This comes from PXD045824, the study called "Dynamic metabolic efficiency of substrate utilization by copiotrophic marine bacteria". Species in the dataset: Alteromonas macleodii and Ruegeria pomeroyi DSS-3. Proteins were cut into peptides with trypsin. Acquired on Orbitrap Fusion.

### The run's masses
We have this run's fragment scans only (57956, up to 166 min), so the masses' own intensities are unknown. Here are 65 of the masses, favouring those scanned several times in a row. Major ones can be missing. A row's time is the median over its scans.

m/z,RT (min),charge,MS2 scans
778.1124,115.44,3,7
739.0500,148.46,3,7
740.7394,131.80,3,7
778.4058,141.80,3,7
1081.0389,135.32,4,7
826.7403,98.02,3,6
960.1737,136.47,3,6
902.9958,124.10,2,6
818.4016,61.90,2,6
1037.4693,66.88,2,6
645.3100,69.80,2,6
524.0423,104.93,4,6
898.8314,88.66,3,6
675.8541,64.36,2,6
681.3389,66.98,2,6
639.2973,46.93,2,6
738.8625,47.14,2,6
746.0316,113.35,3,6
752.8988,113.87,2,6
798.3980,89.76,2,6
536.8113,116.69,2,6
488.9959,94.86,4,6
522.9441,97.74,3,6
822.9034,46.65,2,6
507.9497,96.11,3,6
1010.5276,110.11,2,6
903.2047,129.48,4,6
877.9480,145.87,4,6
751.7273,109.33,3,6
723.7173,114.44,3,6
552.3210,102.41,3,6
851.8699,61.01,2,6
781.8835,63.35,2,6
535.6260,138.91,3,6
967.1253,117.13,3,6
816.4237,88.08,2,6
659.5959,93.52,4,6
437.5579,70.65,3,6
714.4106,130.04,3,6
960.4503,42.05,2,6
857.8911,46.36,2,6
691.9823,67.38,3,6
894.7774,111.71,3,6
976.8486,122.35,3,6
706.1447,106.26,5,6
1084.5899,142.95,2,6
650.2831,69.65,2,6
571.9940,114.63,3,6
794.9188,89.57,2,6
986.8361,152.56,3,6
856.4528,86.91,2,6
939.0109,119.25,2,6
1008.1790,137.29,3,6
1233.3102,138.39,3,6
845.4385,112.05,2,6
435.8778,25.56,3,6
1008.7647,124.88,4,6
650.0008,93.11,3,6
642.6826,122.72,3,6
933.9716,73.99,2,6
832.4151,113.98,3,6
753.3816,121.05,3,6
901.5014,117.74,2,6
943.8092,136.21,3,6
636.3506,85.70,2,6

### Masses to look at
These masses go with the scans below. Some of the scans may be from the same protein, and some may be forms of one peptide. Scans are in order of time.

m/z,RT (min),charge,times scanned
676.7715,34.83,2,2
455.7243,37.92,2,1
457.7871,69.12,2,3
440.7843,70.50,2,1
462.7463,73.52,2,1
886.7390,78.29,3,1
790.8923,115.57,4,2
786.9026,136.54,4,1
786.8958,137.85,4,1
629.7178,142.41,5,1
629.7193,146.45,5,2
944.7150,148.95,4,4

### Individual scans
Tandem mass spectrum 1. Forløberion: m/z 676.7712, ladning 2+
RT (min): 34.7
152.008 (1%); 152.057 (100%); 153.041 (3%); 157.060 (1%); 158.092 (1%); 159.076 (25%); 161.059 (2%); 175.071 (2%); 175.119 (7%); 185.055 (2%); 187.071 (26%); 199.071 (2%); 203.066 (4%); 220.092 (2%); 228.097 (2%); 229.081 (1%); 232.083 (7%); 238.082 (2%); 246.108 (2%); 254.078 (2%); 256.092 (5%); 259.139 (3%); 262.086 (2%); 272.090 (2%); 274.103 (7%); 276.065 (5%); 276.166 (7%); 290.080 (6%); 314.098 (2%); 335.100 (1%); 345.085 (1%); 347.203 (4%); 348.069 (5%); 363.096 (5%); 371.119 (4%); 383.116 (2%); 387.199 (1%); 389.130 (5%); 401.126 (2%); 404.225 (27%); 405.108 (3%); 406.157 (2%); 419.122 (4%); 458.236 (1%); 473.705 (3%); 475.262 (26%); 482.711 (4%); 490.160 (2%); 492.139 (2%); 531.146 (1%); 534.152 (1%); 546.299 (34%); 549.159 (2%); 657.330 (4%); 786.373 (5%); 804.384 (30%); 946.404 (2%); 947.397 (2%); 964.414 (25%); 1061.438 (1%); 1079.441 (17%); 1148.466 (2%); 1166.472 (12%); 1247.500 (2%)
Peptide: DASDC(cam)EEAAGATR
Est. probability: 0.99
Protein: OmpR/PhoB-type domain-containing protein (SPO3454, Q5LMV8)
Peak identities: 175.119 y1, 276.166 y2, 347.203 y3, 404.225 y4, 475.262 y5, 546.299 y6, 804.384 y8, 964.414 y9, 482.711 y9++, 1079.441 y10, 1166.472 y11, 187.071 b2, 274.103 b3, 389.130 b4, 549.159 b5, 158.092 y1-NH3, 259.139 y2-NH3, 387.199 y4-NH3, 458.236 y5-NH3, 657.330 y7-H2O, 786.373 y8-H2O, 946.404 y9-H2O, 473.705 y9-H2O++, 1061.438 y10-H2O, 1148.466 y11-H2O, 256.092 b3-H2O, 371.119 b4-H2O, 531.146 b5-H2O, 159.076 a2, 246.108 a3, 175.071 SD-CO internal, 185.055 SD-H2O internal, 203.066 SD internal, 262.086 C(cam)E-CO internal, 276.065 DC(cam) internal, 290.080 C(cam)E internal, 345.085 SDC(cam)-H2O internal, 363.096 SDC(cam) internal, 405.108 DC(cam)E internal, 419.122 C(cam)EE internal, 490.160 C(cam)EEA internal, 492.139 SDC(cam)E internal, 534.152 DC(cam)EE internal

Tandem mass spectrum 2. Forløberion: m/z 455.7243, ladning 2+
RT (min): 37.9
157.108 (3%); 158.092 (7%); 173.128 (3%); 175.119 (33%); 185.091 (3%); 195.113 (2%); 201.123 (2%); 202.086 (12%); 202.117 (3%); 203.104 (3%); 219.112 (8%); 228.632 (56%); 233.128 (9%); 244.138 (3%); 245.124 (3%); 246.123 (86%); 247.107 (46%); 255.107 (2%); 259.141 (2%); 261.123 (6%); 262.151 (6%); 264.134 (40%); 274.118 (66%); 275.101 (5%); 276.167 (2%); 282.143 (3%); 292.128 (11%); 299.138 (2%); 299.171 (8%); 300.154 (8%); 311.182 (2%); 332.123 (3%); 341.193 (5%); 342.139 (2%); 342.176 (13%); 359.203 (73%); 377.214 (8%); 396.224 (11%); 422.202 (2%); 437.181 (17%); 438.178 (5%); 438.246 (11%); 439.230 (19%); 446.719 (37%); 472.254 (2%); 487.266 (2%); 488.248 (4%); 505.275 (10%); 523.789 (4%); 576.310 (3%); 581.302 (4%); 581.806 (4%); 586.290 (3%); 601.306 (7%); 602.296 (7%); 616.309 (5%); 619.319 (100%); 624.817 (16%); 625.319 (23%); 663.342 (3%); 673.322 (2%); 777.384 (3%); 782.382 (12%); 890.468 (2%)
Peptide: QYYPPSR
Est. probability: 0.99
Protein: Uncharacterized protein (HW564_09850, A0A850LHH2)
Peak identities: 175.119 y1, 262.151 y2, 359.203 y3, 228.632 y4++, 619.319 y5, 782.382 y6, 292.128 b2, 157.108 y1-H2O, 158.092 y1-NH3, 244.138 y2-H2O, 245.124 y2-NH3, 341.193 y3-H2O, 342.176 y3-NH3, 438.246 y4-H2O, 439.230 y4-NH3, 601.306 y5-H2O, 602.296 y5-NH3, 274.118 b2-H2O, 275.101 b2-NH3, 437.181 b3-H2O, 264.134 a2, 446.719 p-H2O++, 185.091 PS internal, 195.113 PP internal, 233.128 YP-CO internal, 261.123 YP internal, 282.143 PPS internal
Probable second peptide in the scan: LSDRLNSAQTTR (3+, m/z 454.58): 201.123 b2, 276.167 y2, 377.214 y3, 472.254 b4, 505.275 y4, 576.310 y5, 663.342 y6, 777.384 y7, 890.468 y8

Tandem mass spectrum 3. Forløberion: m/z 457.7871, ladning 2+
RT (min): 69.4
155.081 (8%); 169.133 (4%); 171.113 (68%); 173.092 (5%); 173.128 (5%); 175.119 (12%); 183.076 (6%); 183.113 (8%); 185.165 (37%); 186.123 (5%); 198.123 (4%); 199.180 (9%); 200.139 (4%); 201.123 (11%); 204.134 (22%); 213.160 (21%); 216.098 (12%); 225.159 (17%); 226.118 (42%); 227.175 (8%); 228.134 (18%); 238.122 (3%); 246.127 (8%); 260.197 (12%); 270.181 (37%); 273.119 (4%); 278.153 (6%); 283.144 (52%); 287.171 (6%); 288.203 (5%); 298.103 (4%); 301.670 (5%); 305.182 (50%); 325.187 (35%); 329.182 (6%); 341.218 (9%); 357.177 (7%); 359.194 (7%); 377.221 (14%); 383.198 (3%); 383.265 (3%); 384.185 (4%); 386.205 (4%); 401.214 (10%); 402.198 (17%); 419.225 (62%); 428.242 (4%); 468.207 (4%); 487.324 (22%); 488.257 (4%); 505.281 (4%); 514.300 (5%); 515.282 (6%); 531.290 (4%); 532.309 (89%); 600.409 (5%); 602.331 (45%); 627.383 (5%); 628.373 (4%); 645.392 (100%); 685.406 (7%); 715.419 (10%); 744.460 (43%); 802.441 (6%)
Peptide: GLVLINTGK
Est. probability: 0.99
Protein: Corrinoid adenosyltransferase (cobO, Q5LX46)
Peak identities: 204.134 y2, 305.182 y3, 419.225 y4, 532.309 y5, 645.392 y6, 744.460 y7, 171.113 b2, 270.181 b3, 383.265 b4, 186.123 y2-H2O, 287.171 y3-H2O, 401.214 y4-H2O, 402.198 y4-NH3, 514.300 y5-H2O, 515.282 y5-NH3, 627.383 y6-H2O, 185.165 LV-CO internal, 199.180 LI-CO internal, 200.139 IN-CO internal, 213.160 LV internal, 216.098 NT internal, 227.175 LI internal, 228.134 IN internal, 273.119 NTG internal, 329.182 INT internal, 341.218 LIN internal, 386.205 INTG internal

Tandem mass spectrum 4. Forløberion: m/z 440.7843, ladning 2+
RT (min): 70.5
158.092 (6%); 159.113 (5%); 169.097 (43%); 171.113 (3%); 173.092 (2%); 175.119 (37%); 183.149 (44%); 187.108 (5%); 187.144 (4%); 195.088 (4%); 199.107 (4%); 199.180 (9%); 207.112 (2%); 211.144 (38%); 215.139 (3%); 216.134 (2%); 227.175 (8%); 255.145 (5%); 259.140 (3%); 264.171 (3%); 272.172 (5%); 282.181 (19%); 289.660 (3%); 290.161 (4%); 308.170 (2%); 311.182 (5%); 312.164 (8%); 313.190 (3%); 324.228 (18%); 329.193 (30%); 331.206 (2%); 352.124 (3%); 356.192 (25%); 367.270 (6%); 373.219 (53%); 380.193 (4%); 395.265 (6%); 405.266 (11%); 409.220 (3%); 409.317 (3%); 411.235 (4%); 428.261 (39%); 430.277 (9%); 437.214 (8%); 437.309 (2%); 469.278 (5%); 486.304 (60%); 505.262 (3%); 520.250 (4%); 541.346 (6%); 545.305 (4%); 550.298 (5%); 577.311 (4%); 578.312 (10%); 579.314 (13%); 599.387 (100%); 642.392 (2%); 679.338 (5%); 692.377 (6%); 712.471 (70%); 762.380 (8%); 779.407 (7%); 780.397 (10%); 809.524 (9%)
Peptide: APLLLPTR
Est. probability: 0.99
Protein: ATPase (SPO0518, Q5LW25)
Peak identities: 175.119 y1, 373.219 y3, 486.304 y4, 599.387 y5, 712.471 y6, 809.524 y7, 405.266 y7++, 169.097 b2, 282.181 b3, 395.265 b4, 158.092 y1-NH3, 259.140 y2-NH3, 356.192 y3-NH3, 469.278 y4-NH3, 264.171 b3-H2O, 367.270 a4, 171.113 PT-CO internal, 183.149 PL-CO internal, 199.107 PT internal, 199.180 LL-CO internal, 211.144 PL internal, 227.175 LL internal, 324.228 PLL internal, 437.309 PLLL internal
Probable second peptide in the scan: LEHGLETLVGPR (3+, m/z 440.91): 272.172 y2, 329.193 y3, 380.193 b3, 428.261 y4, 437.214 b4, 541.346 y5, 550.298 b5, 642.392 y6, 679.338 b6

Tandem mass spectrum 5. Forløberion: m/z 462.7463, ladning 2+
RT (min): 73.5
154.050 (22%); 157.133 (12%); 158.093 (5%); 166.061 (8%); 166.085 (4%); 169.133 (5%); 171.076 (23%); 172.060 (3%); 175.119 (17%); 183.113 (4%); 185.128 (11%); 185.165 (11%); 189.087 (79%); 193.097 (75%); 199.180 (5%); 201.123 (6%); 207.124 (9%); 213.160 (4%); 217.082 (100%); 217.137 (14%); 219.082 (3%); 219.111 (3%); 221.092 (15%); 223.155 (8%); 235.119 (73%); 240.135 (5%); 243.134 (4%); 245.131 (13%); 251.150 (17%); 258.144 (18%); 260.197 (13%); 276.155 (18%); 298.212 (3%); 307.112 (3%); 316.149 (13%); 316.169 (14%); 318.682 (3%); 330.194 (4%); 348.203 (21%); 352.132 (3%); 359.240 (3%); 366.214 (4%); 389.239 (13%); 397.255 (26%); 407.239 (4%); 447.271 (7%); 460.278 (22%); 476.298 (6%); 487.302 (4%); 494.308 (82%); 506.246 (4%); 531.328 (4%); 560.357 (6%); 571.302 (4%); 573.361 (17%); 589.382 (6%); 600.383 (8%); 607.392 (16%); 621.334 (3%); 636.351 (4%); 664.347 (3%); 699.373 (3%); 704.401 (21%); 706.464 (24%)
Peptide: GYMLAIEK
Est. probability: 0.99
Protein: OmpR/PhoB-type domain-containing protein (SPO3454, Q5LMV8)
Peak identities: 276.155 y2, 389.239 y3, 460.278 y4, 573.361 y5, 704.401 y6, 221.092 b2, 352.132 b3, 258.144 y2-H2O, 193.097 a2, 298.212 LAI internal, 316.169 MLA internal

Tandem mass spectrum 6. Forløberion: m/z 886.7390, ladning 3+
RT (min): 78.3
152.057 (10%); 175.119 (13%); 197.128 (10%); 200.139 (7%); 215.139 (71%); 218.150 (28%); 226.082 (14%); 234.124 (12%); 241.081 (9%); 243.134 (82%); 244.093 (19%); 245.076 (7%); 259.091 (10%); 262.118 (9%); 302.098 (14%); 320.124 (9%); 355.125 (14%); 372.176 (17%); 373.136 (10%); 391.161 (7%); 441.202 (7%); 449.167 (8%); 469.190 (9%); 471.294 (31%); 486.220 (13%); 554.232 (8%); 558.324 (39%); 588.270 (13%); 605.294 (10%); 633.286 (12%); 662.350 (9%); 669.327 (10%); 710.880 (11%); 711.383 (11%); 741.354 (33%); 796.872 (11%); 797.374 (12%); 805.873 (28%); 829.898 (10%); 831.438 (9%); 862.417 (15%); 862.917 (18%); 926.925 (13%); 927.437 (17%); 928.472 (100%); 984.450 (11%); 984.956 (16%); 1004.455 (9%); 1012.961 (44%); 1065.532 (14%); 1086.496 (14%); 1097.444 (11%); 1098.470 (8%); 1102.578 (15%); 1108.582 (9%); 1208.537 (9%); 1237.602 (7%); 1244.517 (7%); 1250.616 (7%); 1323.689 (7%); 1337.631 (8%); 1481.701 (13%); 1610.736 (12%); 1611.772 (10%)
Peptide: no confident match
Part of the spectrum fits: LEENFGDEIEGSSGQHPGTDSPGVAK (3+, m/z 886.40): 218.150 y2, 243.134 b2, 372.176 b3, 471.294 y5, 486.220 b4, 558.324 y6, 633.286 b5, 928.472 y10, 1065.532 y11, 1250.616 y13, 1481.701 y16, 1610.736 y17

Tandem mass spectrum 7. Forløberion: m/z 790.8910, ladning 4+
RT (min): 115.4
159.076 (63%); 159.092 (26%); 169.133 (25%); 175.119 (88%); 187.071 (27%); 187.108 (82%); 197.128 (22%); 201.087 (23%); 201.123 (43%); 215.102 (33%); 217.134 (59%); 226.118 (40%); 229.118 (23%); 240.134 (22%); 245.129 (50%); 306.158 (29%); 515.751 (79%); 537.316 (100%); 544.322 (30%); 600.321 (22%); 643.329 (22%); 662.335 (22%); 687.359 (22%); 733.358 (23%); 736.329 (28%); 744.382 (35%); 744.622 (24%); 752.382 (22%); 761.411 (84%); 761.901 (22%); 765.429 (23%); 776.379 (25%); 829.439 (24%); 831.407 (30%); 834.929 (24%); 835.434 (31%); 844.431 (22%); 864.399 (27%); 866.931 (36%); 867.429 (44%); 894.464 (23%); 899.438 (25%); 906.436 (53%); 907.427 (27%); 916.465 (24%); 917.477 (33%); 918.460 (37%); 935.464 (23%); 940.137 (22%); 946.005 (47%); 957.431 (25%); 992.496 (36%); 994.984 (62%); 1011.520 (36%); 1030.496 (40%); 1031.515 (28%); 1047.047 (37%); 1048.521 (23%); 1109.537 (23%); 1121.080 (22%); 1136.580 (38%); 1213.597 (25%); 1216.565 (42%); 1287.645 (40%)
Peptide: DAPQALRDYADLVTEM(ox)TVEKHPFEAGIK
Est. probability: 0.90
Protein: Corrinoid adenosyltransferase (cobO, Q5LX46)
Peak identities: 761.411 y7, 866.931 y15++, 916.465 y16++, 687.359 y18+++, 744.382 y26++++, 187.071 b2, 867.429 b8, 1030.496 b9, 515.751 b9++, 1216.565 b11, 834.929 y15-CH4SO++, 159.076 a2, 835.434 y15-CH4SO++ M+1

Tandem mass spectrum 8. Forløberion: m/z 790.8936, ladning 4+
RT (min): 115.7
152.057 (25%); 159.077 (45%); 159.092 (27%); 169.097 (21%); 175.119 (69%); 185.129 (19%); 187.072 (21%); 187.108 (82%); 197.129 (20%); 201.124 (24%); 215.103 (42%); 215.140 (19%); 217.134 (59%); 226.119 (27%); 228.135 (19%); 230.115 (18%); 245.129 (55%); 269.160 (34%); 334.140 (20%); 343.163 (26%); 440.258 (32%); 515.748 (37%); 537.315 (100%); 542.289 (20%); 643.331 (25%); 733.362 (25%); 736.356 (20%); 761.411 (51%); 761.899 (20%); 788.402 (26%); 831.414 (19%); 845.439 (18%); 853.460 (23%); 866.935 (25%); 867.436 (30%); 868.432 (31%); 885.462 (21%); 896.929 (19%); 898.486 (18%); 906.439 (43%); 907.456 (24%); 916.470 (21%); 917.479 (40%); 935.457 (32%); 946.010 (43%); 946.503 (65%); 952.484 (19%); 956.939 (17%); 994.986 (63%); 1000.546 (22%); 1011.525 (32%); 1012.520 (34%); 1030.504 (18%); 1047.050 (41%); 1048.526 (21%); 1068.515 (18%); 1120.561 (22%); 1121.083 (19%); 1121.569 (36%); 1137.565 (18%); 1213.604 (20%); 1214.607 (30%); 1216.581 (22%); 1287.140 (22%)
The same precursor as scan 7 and at about the same time. Shared peaks include that scan's b2, b8, b9, b9++, b11, y7, y15++ and y16++.
Peptide: DAPQALRDYADLVTEM(ox)TVEKHPFEAGIK
Est. probability: 0.90
Next best: DVQPFFGEFAMGGAAIAHNGNITNANALRR with an M+1 precursor (confidence 0.05)
Protein: Corrinoid adenosyltransferase (cobO, Q5LX46)
Peak identities under the best match: 761.411 y7, 898.486 y8, 866.935 y15++, 916.470 y16++, 187.072 b2, 867.436 b8, 1030.504 b9, 515.748 b9++, 1216.581 b11, 907.456 y16-H2O++, 994.986 b18-NH3++, 159.077 a2, 868.432 b8 M+1

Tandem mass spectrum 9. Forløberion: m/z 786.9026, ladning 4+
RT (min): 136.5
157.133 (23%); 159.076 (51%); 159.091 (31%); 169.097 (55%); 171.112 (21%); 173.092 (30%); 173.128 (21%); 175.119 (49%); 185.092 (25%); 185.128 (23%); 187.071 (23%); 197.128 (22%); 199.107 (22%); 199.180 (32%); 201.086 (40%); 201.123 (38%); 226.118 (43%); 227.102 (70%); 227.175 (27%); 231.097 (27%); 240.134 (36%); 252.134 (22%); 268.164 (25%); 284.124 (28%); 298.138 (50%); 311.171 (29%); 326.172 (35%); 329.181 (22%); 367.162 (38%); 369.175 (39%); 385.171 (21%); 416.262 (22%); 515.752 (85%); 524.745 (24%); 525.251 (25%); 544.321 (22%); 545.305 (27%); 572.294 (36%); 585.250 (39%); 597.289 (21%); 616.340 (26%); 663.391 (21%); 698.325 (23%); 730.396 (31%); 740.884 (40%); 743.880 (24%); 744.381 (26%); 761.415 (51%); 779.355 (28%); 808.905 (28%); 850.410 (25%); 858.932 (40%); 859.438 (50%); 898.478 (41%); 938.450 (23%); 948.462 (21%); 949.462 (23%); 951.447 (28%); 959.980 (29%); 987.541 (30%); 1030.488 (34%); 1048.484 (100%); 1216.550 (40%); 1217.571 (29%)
Compared with scan 7, this peptide measures about 15.95 Da lighter. Shared peaks include scan 7's b2, b9, b9++, b11 and y7.
Peptide: DAPQALRDYADLVTEMTVEKHPFEAGIK
Est. probability: 0.90
Protein: Corrinoid adenosyltransferase (cobO, Q5LX46)
Peak identities: 761.415 y7, 898.478 y8, 743.880 y13++, 858.932 y15++, 187.071 b2, 284.124 b3, 1030.488 b9, 515.752 b9++, 1216.550 b11, 744.381 y7-NH3, 850.410 b8-NH3, 159.076 a2, 859.438 y15++ M+1

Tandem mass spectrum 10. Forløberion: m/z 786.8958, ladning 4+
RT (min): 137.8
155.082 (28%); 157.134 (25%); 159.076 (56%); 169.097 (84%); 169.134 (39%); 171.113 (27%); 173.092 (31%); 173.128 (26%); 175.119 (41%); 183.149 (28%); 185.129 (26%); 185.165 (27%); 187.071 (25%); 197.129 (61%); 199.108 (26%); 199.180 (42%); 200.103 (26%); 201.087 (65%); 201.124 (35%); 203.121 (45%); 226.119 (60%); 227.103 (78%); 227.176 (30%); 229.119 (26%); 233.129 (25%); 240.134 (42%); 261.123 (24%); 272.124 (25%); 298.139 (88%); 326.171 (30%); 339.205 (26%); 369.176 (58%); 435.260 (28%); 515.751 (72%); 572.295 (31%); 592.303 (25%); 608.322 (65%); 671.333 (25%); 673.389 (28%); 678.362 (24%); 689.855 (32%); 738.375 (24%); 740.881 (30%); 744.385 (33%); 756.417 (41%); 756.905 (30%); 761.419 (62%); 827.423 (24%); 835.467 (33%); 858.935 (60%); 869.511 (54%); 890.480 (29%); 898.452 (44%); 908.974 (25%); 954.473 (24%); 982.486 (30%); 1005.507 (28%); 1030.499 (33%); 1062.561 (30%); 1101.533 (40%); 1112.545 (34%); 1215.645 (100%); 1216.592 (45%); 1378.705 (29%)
Same precursor as scan 9. Recurring here: that scan's b2, b9, b9++, y7 and y15++.
Peptide: DAPQALRDYADLVTEMTVEKHPFEAGIK
Est. probability: 0.90
Protein: Corrinoid adenosyltransferase (cobO, Q5LX46)
Peak identities: 761.419 y7, 858.935 y15++, 187.071 b2, 1030.499 b9, 515.751 b9++, 1101.533 b10, 744.385 y7-NH3, 159.076 a2

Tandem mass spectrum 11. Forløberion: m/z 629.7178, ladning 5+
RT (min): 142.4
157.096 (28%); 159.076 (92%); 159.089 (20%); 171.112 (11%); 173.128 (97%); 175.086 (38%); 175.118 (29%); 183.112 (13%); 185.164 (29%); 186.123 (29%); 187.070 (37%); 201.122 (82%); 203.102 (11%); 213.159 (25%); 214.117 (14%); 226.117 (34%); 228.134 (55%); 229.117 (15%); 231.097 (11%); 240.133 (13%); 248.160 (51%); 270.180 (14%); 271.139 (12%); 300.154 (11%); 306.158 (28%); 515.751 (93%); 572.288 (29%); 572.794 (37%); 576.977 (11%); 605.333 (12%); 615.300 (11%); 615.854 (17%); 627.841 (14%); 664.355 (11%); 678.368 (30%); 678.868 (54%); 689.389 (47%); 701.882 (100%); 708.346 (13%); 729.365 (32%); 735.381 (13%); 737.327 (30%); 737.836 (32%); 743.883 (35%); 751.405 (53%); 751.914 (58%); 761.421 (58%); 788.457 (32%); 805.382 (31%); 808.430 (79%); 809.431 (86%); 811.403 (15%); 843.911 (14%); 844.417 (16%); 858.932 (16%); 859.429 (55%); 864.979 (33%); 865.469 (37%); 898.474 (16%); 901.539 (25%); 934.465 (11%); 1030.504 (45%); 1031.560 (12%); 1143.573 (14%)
Same neutral mass as scan 10, at another charge, but 5 min later. Recurring here: scan 10's b2, b9, b9++, y7 and y15++.
Peptide: DAPQALRDYADLVTEMTVEKHPFEAGIK
Est. probability: 0.90
Protein: Corrinoid adenosyltransferase (cobO, Q5LX46)
Peak identities: 664.355 y6, 761.421 y7, 898.474 y8, 627.841 y11++, 678.368 y12++, 743.883 y13++, 858.932 y15++, 187.070 b2, 1030.504 b9, 515.751 b9++, 735.381 b7-NH3, 159.076 a2, 300.154 ADL internal

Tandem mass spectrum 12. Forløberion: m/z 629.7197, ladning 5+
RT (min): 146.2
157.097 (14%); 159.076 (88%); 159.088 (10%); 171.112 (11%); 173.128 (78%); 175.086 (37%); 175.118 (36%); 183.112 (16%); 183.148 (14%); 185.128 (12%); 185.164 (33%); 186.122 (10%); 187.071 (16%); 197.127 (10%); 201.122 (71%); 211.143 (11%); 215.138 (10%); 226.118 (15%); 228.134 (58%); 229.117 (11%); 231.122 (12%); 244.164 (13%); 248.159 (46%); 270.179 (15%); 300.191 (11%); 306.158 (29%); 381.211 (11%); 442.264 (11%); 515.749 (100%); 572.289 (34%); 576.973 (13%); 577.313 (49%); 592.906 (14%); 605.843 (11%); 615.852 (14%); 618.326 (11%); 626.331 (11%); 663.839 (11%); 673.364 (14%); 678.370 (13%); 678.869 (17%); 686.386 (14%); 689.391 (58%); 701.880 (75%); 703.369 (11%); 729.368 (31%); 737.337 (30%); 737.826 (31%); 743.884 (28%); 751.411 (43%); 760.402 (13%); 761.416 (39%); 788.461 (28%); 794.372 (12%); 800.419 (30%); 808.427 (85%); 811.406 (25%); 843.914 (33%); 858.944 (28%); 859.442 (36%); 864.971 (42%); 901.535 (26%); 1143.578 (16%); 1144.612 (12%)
Same neutral mass as scan 10, at another charge, but 8 min later. Recurring here: that scan's b2, b9++, y7 and y15++.
Peptide: DAPQALRDYADLVTEMTVEKHPFEAGIK
Est. probability: 0.90
Protein: Corrinoid adenosyltransferase (cobO, Q5LX46)
Peak identities: 761.416 y7, 381.211 y7++, 678.370 y12++, 743.884 y13++, 858.944 y15++, 187.071 b2, 515.749 b9++, 300.191 y3-NH3, 159.076 a2, 678.869 y12++ M+1, 859.442 y15++ M+1

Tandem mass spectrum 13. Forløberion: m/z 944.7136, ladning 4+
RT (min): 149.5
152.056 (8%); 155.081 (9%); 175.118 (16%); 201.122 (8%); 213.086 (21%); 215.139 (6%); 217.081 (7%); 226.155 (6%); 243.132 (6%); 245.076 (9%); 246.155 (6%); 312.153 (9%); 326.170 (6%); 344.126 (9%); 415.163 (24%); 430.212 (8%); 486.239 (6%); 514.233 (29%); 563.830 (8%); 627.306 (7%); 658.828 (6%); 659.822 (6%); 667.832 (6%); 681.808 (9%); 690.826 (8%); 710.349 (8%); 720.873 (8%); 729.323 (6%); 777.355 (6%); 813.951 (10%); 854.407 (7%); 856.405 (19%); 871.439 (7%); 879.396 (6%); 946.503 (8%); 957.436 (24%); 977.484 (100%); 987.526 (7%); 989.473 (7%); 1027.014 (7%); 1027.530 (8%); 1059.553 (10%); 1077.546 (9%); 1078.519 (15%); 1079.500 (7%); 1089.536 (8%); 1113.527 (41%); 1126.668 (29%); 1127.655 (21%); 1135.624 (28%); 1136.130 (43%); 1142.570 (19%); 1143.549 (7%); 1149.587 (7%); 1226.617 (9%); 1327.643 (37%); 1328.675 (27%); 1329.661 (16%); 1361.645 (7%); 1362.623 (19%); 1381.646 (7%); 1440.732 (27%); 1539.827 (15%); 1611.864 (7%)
Peptide: unknown

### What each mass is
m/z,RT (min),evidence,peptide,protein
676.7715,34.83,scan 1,DASDC(cam)EEAAGATR,OmpR/PhoB-type domain-containing protein (Q5LMV8)
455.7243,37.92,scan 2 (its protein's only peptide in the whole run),QYYPPSR,Uncharacterized protein (A0A850LHH2) (rests on one peptide)
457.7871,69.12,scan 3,GLVLINTGK,cobO
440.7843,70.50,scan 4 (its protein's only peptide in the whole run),APLLLPTR,ATPase (Q5LW25) (rests on one peptide)
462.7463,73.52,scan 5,GYMLAIEK,OmpR/PhoB-type domain-containing protein (Q5LMV8)
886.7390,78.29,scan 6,unknown,-
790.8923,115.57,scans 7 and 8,DAPQALRDYADLVTEM(ox)TVEKHPFEAGIK,cobO
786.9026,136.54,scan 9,DAPQALRDYADLVTEMTVEKHPFEAGIK,cobO
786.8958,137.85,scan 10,DAPQALRDYADLVTEMTVEKHPFEAGIK,cobO
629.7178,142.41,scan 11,DAPQALRDYADLVTEMTVEKHPFEAGIK,cobO
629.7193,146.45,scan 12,DAPQALRDYADLVTEMTVEKHPFEAGIK,cobO
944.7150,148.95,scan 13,unknown,-

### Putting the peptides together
- Scans 1 and 5: 2 peptides of OmpR/PhoB-type domain-containing protein (SPO3454, Q5LMV8). These scans cover residues 183-195 and 220-227 of its 233 residues.
- Scans 3, 7, 8, 9, 10, 11 and 12: 2 peptides of Corrinoid adenosyltransferase (cobO, Q5LX46). These scans cover residues 31-39 and 165-192 of its 199 residues.